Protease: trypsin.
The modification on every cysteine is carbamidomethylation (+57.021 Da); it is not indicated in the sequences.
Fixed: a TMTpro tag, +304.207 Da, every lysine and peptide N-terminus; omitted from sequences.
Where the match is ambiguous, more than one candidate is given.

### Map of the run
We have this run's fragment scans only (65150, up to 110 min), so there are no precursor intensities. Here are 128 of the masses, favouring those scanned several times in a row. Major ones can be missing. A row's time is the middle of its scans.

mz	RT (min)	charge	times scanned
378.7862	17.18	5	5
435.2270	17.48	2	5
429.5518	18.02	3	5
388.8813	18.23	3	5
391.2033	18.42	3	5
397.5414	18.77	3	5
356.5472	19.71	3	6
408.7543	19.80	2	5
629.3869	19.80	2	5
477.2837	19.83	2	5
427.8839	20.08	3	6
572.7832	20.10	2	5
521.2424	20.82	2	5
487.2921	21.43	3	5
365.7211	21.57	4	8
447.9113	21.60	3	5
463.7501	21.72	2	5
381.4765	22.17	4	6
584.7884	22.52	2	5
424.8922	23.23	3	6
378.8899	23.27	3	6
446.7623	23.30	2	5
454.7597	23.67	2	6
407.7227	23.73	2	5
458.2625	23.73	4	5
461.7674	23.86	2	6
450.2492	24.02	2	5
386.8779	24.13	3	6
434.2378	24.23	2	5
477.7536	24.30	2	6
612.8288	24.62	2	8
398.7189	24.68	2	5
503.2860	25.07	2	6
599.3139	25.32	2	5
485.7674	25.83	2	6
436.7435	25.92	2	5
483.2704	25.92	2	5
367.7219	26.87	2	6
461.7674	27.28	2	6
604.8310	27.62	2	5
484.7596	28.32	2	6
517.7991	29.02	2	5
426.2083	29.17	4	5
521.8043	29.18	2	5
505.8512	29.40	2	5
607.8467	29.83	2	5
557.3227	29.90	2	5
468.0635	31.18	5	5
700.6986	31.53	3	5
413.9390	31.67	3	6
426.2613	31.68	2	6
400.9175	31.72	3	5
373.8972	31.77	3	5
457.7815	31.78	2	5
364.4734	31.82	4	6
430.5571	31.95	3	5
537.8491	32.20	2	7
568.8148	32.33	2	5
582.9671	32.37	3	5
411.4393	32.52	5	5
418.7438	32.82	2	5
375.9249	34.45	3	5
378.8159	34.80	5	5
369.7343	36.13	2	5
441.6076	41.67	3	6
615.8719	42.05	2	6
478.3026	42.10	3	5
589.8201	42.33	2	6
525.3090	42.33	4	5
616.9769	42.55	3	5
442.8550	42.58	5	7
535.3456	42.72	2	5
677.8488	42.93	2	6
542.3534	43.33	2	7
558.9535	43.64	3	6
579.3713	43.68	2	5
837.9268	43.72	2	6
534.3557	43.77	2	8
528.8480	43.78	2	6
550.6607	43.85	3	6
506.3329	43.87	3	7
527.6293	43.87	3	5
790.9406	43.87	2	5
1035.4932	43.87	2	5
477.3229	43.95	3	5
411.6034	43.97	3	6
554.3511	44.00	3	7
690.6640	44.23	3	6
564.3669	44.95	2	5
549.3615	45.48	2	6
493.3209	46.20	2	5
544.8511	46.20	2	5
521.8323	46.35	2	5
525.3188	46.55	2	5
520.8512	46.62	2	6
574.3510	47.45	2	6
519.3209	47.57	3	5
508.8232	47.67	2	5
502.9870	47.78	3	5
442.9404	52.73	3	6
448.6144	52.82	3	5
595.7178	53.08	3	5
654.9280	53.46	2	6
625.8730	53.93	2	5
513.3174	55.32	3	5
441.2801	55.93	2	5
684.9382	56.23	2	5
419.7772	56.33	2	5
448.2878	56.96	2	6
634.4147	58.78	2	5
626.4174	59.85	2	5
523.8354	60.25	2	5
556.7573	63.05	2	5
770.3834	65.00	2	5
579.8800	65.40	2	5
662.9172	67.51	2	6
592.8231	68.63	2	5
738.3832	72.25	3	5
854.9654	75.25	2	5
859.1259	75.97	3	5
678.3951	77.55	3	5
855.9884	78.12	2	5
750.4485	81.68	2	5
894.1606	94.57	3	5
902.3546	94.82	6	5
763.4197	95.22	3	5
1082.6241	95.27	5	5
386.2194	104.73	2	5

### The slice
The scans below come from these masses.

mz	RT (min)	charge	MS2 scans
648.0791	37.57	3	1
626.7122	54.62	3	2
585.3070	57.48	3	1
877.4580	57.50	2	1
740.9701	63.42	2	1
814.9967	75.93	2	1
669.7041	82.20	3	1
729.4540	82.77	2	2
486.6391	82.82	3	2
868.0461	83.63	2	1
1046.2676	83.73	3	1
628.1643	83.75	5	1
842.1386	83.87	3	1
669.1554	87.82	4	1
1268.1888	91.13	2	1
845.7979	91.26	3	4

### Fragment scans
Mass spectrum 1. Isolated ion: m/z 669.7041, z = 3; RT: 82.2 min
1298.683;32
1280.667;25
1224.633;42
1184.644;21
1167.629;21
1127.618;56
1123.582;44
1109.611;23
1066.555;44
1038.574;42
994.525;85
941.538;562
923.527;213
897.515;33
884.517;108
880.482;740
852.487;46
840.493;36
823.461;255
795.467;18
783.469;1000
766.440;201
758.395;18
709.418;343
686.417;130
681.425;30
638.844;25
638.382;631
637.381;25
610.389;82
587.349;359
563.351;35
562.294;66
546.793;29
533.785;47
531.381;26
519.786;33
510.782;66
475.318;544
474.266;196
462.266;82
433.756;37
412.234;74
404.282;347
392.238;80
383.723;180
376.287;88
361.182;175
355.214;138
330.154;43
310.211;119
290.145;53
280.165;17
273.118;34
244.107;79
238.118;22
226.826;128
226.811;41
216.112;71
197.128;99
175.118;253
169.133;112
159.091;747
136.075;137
Annotated peaks: 783.469 y7 | 159.091 immonium W | 880.482 b7 | 638.382 b3 | 941.538 y9 | 475.318 b2 | 587.349 y5 | 404.282 b1 | 709.418 b4 | 823.461 b6 | 175.118 y1 | 923.527 y9-H2O | 766.440 b5 | 474.266 y4 | 383.723 y7-NH3 2+ | 361.182 y3 | 136.075 immonium Y | 686.417 y6 | 310.211 internal PVL | 169.133 internal PV-CO | 884.517 y8 | 197.128 internal PV | 376.287 a1 | 610.389 a3 | 462.266 y9-H2O 2+ | 392.238 y7 2+ | 244.107 internal GW | 216.112 internal GW-CO | 1127.618 y10 | 290.145 y2 | 852.487 a7 | 1066.555 b8 | 1123.582 b9 | 1224.633 b10 | 433.756 y8-H2O 2+ | 273.118 y2-NH3 | 1298.683 y13 | 681.425 a4 | 1280.667 y13-H2O | 1109.611 y10-H2O | 1184.644 y11 | 795.467 a6
Suggested sequence: VAYAGGGWGTPVLLADR, confident, 99%

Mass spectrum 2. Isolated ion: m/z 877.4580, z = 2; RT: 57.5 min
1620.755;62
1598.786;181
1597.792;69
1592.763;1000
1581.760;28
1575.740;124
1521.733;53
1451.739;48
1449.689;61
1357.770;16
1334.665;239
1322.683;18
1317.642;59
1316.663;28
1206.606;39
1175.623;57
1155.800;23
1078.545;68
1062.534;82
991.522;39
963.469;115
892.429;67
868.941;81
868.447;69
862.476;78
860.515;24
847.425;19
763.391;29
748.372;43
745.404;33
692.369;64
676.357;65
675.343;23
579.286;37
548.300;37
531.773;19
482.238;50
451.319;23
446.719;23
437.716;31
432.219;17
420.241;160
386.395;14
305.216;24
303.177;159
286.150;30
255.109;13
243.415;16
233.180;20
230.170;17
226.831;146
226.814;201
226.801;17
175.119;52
Annotated peaks: 1334.665 y11 | 420.241 b1 | 303.177 y2 | 963.469 b6 | 1062.534 b7 | 868.941 precursor-NH3 2+ | 862.476 y7 | 868.447 precursor-H2O 2+ | 1078.545 y9 | 892.429 b5 | 676.357 b3 | 692.369 y5 | 1317.642 y11-NH3 | 1175.623 b8 | 175.119 y1 | 1451.739 b10 | 1206.606 y10 | 991.522 y8 | 548.300 b2 | 579.286 y4 | 286.150 y2-NH3 | 763.391 b4 | 1316.663 y11-H2O | 305.216 intact tag | 675.343 y5-NH3 | 1322.683 b9 | 432.219 y3
Suggested sequence: DQQSQ(deam)AVLFEQR, confident, 99%

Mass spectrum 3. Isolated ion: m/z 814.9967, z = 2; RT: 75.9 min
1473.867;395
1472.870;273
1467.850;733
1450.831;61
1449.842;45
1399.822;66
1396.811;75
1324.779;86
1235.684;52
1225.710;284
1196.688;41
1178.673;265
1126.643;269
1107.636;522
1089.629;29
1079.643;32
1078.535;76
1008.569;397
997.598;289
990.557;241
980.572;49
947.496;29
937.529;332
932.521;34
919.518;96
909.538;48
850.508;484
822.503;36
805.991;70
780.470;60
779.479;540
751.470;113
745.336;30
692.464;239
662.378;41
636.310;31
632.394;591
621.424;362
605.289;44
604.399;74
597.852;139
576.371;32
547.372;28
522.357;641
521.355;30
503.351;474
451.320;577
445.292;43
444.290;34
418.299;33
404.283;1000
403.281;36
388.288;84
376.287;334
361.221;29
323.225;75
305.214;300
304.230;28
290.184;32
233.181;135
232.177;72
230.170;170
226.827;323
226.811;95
Annotated peaks: 404.283 b1 | 522.357 y2 | 632.394 b3 | 451.320 y1 | 1107.636 b8 | 503.351 b2 | 1008.569 b7 | 621.424 y3 | 376.287 a1 | 937.529 b6 | 305.214 intact tag | 997.598 y7 | 1225.710 y9 | 1126.643 y8 | 1178.673 b9 | 990.557 b7-H2O | 692.464 y4 | 919.518 b6-H2O | 604.399 a3 | 805.991 precursor-H2O 2+ | 980.572 y7-NH3 | 909.538 a6 | 1079.643 a8 | 1089.629 b8-H2O
Suggested sequence: VVEFASAVAK, confident, 99%

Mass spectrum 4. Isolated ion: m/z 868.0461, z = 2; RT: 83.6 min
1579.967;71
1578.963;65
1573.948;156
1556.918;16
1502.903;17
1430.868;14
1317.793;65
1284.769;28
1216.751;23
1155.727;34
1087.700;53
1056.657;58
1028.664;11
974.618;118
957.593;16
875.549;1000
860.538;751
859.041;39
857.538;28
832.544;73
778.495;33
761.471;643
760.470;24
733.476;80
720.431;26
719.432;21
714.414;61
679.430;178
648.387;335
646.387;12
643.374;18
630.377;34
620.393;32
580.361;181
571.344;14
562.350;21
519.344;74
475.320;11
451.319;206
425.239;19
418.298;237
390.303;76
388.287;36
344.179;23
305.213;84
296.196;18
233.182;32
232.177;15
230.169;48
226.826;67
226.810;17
Annotated peaks: 875.549 y5 | 860.538 b5 | 761.471 b4 | 648.387 b3 | 418.298 b1 | 451.319 y1 | 580.361 y2 | 679.430 y3 | 974.618 y6 | 305.213 intact tag | 733.476 a4 | 390.303 a1 | 519.344 b2 | 832.544 a5 | 1317.793 y9 | 1056.657 b7 | 1087.700 y7 | 859.041 precursor-H2O 2+ | 630.377 b3-H2O | 1155.727 b8 | 778.495 y4 | 620.393 a3 | 1284.769 b9 | 857.538 y5-H2O | 1216.751 y8 | 344.179 internal TEL | 562.350 y2-H2O | 425.239 internal PVVE | 296.196 internal VPV | 957.593 b6 | 1028.664 a7
Suggested sequence: LTELVPVVEK, confident, 99%

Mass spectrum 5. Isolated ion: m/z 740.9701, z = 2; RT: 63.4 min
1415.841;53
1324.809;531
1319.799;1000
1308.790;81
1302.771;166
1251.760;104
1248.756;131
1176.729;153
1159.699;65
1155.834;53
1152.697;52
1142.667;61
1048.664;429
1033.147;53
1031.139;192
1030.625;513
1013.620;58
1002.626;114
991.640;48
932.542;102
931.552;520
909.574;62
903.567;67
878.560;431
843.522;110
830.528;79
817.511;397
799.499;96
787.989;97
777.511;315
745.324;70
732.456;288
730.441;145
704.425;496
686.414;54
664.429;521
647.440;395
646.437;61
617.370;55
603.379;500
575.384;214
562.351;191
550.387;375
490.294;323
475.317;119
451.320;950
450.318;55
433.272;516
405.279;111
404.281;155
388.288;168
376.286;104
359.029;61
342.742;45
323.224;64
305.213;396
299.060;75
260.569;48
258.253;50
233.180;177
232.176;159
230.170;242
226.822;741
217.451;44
Annotated peaks: 451.320 y1 | 664.429 y3 | 931.552 b6 | 433.272 b1 | 1030.625 b7 | 603.379 b3 | 704.425 b4 | 878.560 y5 | 1048.664 y7 | 817.511 b5 | 305.213 intact tag | 550.387 y2 | 490.294 b2 | 777.511 y4 | 732.456 precursor-NH3 2+ | 575.384 a3 | 1002.626 a7 | 405.279 a1 | 799.499 b5-H2O | 686.414 b4-H2O | 991.640 y6
Suggested sequence: QGLTLNVK, confident, 99%
Probable second peptide in the scan: VASPAIVEAKPVK/3 at m/z 741.14, with 475.317 b2 | 562.351 b3 | 647.440 y3 | 730.441 b5 | 843.522 b6 | 1142.667 b9

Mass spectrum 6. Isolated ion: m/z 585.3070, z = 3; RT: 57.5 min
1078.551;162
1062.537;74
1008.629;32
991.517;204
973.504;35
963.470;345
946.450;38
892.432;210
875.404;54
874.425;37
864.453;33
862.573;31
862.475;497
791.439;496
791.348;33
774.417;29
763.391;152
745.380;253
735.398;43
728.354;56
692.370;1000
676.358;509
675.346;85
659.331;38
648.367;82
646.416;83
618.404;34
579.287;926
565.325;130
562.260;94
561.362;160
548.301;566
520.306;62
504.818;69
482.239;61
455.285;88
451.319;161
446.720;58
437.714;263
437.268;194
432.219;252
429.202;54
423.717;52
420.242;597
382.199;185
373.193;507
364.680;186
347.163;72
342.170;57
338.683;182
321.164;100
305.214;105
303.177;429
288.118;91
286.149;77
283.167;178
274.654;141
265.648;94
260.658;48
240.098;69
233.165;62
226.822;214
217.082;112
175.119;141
The same neutral mass as scan 2, in a different charge state and at about the same time. Shared peaks include that scan's y1, y2, y3, y4, y5, y7, y8 and y9.
Annotated peaks: 692.370 y5 | 579.287 y4 | 420.242 b1 | 548.301 b2 | 676.358 b3 | 862.475 y7 | 791.439 y6 | 303.177 y2 | 963.470 b6 | 745.380 b4-H2O | 432.219 y3 | 892.432 b5 | 991.517 y8 | 1078.551 y9 | 763.391 b4 | 175.119 y1 | 217.082 internal SQ(deam) | 305.214 intact tag | 562.260 y4-NH3 | 288.118 internal SQ(deam)A | 675.346 y5-NH3 | 648.367 a3 | 286.149 y2-NH3 | 1062.537 b7 | 520.306 a2 | 875.404 b5-NH3 | 735.398 a4 | 659.331 b3-NH3 | 946.450 b6-NH3 | 874.425 b5-H2O | 973.504 y8-H2O | 774.417 y6-NH3
Suggested sequence: DQQSQ(deam)AVLFEQR, confident, 99%

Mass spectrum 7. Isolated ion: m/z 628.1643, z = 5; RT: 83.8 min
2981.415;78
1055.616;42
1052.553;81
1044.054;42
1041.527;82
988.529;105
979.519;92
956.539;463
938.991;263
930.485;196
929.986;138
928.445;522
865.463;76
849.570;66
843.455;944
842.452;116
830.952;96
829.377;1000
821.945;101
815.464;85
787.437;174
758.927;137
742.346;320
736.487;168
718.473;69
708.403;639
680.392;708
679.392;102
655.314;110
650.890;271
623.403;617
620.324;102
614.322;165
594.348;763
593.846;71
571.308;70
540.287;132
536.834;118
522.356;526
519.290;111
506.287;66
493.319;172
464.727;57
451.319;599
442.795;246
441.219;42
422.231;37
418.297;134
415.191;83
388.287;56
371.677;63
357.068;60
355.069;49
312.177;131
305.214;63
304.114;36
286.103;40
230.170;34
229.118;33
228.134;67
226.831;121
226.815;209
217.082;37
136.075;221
Annotated peaks: 594.348 b5 2+ | 708.403 b7 2+ | 623.403 y3 | 451.319 y1 | 522.356 y2 | 650.890 b6 2+ | 938.991 b12 2+ | 442.795 b2 2+ | 930.485 b12-NH3 2+ | 787.437 b9 2+ | 493.319 b3 2+ | 736.487 y4 | 929.986 b12-H2O 2+ | 758.927 b8 2+ | 536.834 b4 2+ | 988.529 b13 2+ | 821.945 b10-H2O 2+ | 830.952 b10 2+ | 979.519 b13-H2O 2+ | 1052.553 b14 2+ | 865.463 b11-H2O 2+ | 718.473 y4-H2O | 228.134 internal VQ | 849.570 y5 | 305.214 intact tag | 286.103 internal TSD-H2O | 217.082 internal DT | 304.114 internal TSD | 229.118 internal DL
Suggested sequence: FKTSDLDTGSSEVQIALLTAK, confident, 99%
Probable second peptide in the scan: IFDYLVSSDVEHR/3 at m/z 628.67, with 312.177 y2 | 441.219 y3 | 540.287 y4 | 655.314 y5 | 680.392 b3 | 742.346 y6 | 829.377 y7 | 843.455 b4 | 928.445 y8 | 956.539 b5 | 1041.527 y9

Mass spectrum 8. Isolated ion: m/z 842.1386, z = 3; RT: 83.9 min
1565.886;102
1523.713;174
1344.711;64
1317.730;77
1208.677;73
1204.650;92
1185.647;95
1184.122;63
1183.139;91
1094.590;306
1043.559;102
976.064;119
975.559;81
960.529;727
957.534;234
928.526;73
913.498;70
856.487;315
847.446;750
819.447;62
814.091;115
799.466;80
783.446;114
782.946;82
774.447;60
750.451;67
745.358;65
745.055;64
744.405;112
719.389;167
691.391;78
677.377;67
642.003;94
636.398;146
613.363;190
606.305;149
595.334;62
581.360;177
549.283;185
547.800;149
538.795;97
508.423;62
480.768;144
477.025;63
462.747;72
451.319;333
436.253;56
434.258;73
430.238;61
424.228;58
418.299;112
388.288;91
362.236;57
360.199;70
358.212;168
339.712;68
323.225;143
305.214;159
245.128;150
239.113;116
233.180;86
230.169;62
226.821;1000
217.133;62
Annotated peaks: 847.446 b5 | 960.529 b6 | 451.319 y1 | 856.487 y5 | 1094.590 y7 | 957.534 y6 | 549.283 b2 | 358.212 internal IPF | 719.389 b4 | 305.214 intact tag | 245.128 internal PF | 547.800 y7 2+ | 606.305 b3 | 636.398 y3 | 239.113 internal HT | 783.446 y11 2+ iso1 | 538.795 y7-H2O 2+ | 1204.650 b8 | 782.946 y11 2+ | 799.466 y4 | 691.391 a4 | 1317.730 b9 | 434.258 b1 | 595.334 y8-H2O 2+ | 217.133 internal PF-CO | 819.447 a5
Suggested sequence: EN(deam)GLQIPFIIHTGYGQK, confident, 99%

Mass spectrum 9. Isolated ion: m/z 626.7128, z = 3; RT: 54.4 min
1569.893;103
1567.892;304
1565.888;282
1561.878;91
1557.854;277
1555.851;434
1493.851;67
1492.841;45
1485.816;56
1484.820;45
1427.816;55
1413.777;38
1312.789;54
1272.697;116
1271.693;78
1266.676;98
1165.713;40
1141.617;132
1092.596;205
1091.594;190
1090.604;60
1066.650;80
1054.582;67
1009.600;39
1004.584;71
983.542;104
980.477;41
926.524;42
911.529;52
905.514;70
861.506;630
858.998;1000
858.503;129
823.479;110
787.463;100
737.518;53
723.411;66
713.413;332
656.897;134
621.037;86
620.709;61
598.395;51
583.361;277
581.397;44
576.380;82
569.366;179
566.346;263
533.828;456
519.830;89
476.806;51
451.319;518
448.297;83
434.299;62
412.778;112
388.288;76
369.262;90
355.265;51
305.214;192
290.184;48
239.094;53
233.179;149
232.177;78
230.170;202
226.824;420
Annotated peaks: 451.319 y1 | 533.828 b5 2+ | 713.413 y3 | 583.361 b6 2+ | 566.346 y2 | 305.214 intact tag | 656.897 b7 2+ | 1141.617 y8 | 412.778 b2 2+ | 983.542 y6 | 369.262 b1 2+ | 621.037 precursor-NH3 3+ | 448.297 b3 2+ | 1066.650 b5 | 1054.582 y7 | 620.709 precursor-H2O 3+ | 1427.816 b8 | 1312.789 b7 | 737.518 b1 | 476.806 b4 2+ | 926.524 y5 | 1165.713 b6
Suggested sequence: KSAGNVFDK, confident, 99%

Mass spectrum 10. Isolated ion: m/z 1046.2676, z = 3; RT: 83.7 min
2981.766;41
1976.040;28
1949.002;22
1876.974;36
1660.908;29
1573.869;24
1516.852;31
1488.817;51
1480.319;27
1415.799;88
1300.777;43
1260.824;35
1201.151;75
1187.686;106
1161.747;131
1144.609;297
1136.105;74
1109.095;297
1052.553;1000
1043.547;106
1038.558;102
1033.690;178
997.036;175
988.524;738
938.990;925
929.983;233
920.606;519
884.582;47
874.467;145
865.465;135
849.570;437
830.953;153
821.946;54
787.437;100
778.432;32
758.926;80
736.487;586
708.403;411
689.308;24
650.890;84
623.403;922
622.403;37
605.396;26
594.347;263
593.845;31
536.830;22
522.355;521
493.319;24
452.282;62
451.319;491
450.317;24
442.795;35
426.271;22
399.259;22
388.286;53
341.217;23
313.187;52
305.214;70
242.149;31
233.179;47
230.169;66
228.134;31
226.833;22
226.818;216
The same neutral mass as scan 7, in a different charge state and at about the same time. The peaks in common include scan 7's b12 2+, b13 2+, b14 2+, y1, y2, y3, y4 and y5.
Annotated peaks: 1052.553 b14 2+ | 938.990 b12 2+ | 623.403 y3 | 988.524 b13 2+ | 736.487 y4 | 522.355 y2 | 920.606 y6 | 451.319 y1 | 849.570 y5 | 708.403 b7 2+ | 1144.609 b16 2+ | 1109.095 b15 2+ | 594.347 b5 2+ | 929.983 b12-H2O 2+ | 1033.690 y7 | 830.953 b10 2+ | 874.467 b11 2+ | 865.465 b11-H2O 2+ | 1161.747 y8 | 1187.686 b5 | 1043.547 b14-H2O 2+ | 787.437 b9 2+ | 1415.799 b7 | 650.890 b6 2+ | 758.926 b8 2+ | 1201.151 b17 2+ | 1136.105 b16-NH3 2+ | 305.214 intact tag | 452.282 b1 | 821.946 b10-H2O 2+ | 313.187 internal QIA | 884.582 b2 | 1300.777 b6 | 622.403 y9-NH3 2+ | 1876.974 b12 | 1260.824 y9 | 442.795 b2 2+ | 778.432 b9-H2O 2+ | 1516.852 b8 | 228.134 internal VQ | 242.149 internal QI | 1660.908 b10 | 1976.040 b13 | 605.396 y3-H2O | 493.319 b3 2+ | 1573.869 b9 | 341.217 internal VQI | 426.271 internal QIAL | 536.830 b4 2+ | 399.259 internal ALLT
Suggested sequence: FKTSDLDTGSSEVQIALLTAK, confident, 99%

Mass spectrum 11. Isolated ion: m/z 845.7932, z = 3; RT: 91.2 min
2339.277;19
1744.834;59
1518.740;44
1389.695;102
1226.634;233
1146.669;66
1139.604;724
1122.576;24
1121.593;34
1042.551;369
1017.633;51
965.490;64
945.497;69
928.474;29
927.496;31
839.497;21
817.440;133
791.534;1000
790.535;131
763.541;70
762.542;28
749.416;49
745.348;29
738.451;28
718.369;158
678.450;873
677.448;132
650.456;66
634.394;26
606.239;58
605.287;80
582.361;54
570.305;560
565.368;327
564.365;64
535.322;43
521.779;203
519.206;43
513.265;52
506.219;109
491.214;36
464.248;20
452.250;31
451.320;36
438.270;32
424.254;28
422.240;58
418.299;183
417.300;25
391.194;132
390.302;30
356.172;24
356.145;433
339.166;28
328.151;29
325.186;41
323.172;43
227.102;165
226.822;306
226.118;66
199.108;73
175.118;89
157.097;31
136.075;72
Annotated peaks: 791.534 b4 | 678.450 b3 | 1139.604 y10 | 570.305 y10 2+ | 356.145 internal PEE | 1042.551 y9 | 565.368 b2 | 1226.634 y11 | 521.779 y9 2+ | 418.299 b1 | 227.102 internal PE | 718.369 y6 | 817.440 y7 | 391.194 y3 | 506.219 y4 | 1389.695 y12 | 175.118 y1 | 605.287 y5 | 199.108 internal PE-CO | 136.075 immonium Y | 763.541 a4 | 945.497 y8 | 1146.669 b7 | 650.456 a3 | 226.118 internal PQ | 1744.834 y15 | 422.240 internal PPQV | 606.239 internal PEEYS | 513.265 y9-NH3 2+ | 1017.633 b6 | 1518.740 y13 | 535.322 internal PPQVL | 323.172 internal PPQ | 519.206 internal PEEY | 325.186 internal PQV | 1121.593 y10-H2O | 438.270 internal PQVL | 927.496 y8-H2O | 390.302 a1 | 928.474 y8-NH3 | 634.394 internal PPQVLV | 1122.576 y10-NH3 | 464.248 y8-H2O 2+
Suggested sequence: LFLIPEEYSPPQVLVDTDR, confident, 99%

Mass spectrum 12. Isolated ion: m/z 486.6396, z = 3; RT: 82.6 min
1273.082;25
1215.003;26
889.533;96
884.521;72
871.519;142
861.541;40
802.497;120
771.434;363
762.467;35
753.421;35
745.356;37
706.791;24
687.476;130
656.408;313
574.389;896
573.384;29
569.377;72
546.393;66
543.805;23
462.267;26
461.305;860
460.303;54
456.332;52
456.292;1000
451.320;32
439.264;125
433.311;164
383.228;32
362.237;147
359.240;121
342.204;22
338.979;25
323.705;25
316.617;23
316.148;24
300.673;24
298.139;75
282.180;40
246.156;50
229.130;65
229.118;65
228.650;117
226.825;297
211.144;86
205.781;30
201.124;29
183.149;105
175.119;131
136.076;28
Annotated peaks: 456.292 y4 | 574.389 b3 | 461.305 b2 | 771.434 y7 | 656.408 y6 | 433.311 a2 | 362.237 b1 | 871.519 b6-H2O | 175.119 y1 | 687.476 b4 | 439.264 y4-NH3 | 359.240 y3 | 802.497 b5 | 228.650 y4 2+ | 183.149 internal LP-CO | 889.533 b6 | 211.144 internal LP | 298.139 internal LDS-H2O | 884.521 y8 | 569.377 y5 | 546.393 a3 | 229.130 y2-NH3 | 229.118 internal LD | 246.156 y2 | 282.180 internal PIA | 861.541 a6 | 753.421 y7-H2O | 201.124 internal SL | 316.148 internal LDS | 342.204 internal ILD
Suggested sequence: GVILDSLPIAR, confident, 99%

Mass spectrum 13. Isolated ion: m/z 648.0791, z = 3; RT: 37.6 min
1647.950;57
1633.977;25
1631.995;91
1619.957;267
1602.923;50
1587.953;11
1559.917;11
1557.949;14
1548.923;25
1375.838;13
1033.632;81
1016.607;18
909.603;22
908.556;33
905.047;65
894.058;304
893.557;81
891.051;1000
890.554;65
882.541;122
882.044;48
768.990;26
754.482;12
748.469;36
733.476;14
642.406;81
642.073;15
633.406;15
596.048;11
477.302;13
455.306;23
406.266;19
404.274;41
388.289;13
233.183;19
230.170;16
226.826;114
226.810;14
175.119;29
Annotated peaks: 642.406 precursor-NH3 3+ | 1033.632 y6 | 404.274 y4 2+ | 175.119 y1 | 768.990 y8 2+ | 455.306 b3 2+ | 909.603 b3 | 406.266 b1 | 1016.607 y6-NH3 | 642.073 precursor-H2O 3+ | 733.476 y7 2+ | 477.302 b2
Suggested sequence: TAKPETVKR, fairly confident, 85%

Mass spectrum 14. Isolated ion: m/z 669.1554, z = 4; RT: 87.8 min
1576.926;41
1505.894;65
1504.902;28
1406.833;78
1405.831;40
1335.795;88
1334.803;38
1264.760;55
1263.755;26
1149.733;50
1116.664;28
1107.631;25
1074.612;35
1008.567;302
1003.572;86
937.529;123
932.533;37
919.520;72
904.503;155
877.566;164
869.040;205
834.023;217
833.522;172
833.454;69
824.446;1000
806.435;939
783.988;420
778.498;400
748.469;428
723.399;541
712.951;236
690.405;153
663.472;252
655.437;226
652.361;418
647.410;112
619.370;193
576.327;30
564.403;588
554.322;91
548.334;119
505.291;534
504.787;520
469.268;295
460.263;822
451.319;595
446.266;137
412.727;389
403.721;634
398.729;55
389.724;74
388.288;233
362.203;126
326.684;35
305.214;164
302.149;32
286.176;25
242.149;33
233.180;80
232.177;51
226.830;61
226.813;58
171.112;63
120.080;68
Annotated peaks: 824.446 b5 | 806.435 b5-H2O | 451.319 y1 | 564.403 y2 | 723.399 b4 | 505.291 b2 | 748.469 y8 2+ | 783.988 y9 2+ | 652.361 b3 | 778.498 y4 | 1008.567 b7 | 663.472 y3 | 712.951 y7 2+ | 655.437 y6 2+ | 834.023 y10 2+ iso1 | 869.040 y11 2+ | 619.370 internal ADK | 833.522 y10 2+ | 877.566 y5 | 305.214 intact tag | 690.405 internal AADK | 937.529 b6 | 548.334 internal DK | 919.520 b6-H2O | 120.080 immonium F | 171.112 internal AV | 242.149 internal AVA | 1107.631 b8 | 286.176 internal ATI
Suggested sequence: EAFATIAVAADKVDVLK, confident, 99%

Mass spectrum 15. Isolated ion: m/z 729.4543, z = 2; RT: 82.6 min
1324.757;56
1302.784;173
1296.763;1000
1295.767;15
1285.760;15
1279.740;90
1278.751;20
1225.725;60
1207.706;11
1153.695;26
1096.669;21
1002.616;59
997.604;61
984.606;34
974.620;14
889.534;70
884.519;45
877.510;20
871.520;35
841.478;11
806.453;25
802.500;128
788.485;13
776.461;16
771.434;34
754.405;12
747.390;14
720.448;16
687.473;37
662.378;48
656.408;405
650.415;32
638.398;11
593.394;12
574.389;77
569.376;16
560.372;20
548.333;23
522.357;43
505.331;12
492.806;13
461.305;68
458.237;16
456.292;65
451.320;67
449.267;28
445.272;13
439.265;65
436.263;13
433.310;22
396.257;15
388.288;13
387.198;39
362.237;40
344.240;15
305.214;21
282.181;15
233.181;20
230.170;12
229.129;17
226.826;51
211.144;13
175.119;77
Same neutral mass as scan 12, at another charge and at about the same time. Shared peaks include that scan's b5, b6, y1, y4, y5, y6, y7 and y8.
Annotated peaks: 656.408 y6 | 802.500 b5 | 175.119 y1 | 574.389 b3 | 889.534 b6 | 461.305 b2 | 439.265 y4-NH3 | 456.292 y4 | 997.604 y9 | 1002.616 b7 | 884.519 y8 | 362.237 b1 | 687.473 b4 | 871.520 b6-H2O | 984.606 b7-H2O | 771.434 y7 | 433.310 a2 | 305.214 intact tag | 1096.669 y10 | 229.129 y2-NH3 | 720.448 precursor-H2O 2+ | 569.376 y5 | 282.181 internal PIA | 974.620 a7 | 754.405 y7-NH3 | 638.398 y6-H2O
Suggested sequence: GVILDSLPIAR, confident, 99%

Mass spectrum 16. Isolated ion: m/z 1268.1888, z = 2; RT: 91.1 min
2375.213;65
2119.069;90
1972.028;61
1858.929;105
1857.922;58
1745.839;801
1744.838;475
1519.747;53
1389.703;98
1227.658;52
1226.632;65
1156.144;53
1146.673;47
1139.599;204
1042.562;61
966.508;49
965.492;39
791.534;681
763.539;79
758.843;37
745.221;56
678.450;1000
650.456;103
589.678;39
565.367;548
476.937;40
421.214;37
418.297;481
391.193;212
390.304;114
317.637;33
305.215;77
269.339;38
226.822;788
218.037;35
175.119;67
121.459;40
Same neutral mass as scan 11, in a different charge state and at about the same time. Recurring here: scan 11's b4, b7, y1, y3, y10, y11, y12 and y15.
Annotated peaks: 678.450 b3 | 1745.839 y15 iso1 | 791.534 b4 | 565.367 b2 | 418.297 b1 | 1744.838 y15 | 391.193 y3 | 1139.599 y10 | 390.304 a1 | 1858.929 y16 iso1 | 650.456 a3 | 1389.703 y12 | 763.539 a4 | 305.215 intact tag | 175.119 y1 | 1226.632 y11 | 1857.922 y16 | 1146.673 b7
Suggested sequence: LFLIPEEYSPPQVLVDTDR, confident, 99%

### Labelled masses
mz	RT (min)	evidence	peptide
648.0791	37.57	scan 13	TAKPETVKR
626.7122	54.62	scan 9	KSAGNVFDK
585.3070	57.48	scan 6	DQQSQ(deam)AVLFEQR
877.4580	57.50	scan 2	DQQSQ(deam)AVLFEQR
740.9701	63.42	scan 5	QGLTLNVK
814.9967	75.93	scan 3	VVEFASAVAK
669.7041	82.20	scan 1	VAYAGGGWGTPVLLADR
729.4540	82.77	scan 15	GVILDSLPIAR
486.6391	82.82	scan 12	GVILDSLPIAR
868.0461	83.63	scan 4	LTELVPVVEK
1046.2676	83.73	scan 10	FKTSDLDTGSSEVQIALLTAK
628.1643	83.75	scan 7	FKTSDLDTGSSEVQIALLTAK
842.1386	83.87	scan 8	EN(deam)GLQIPFIIHTGYGQK
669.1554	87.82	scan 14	EAFATIAVAADKVDVLK
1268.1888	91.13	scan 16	LFLIPEEYSPPQVLVDTDR
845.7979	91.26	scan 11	LFLIPEEYSPPQVLVDTDR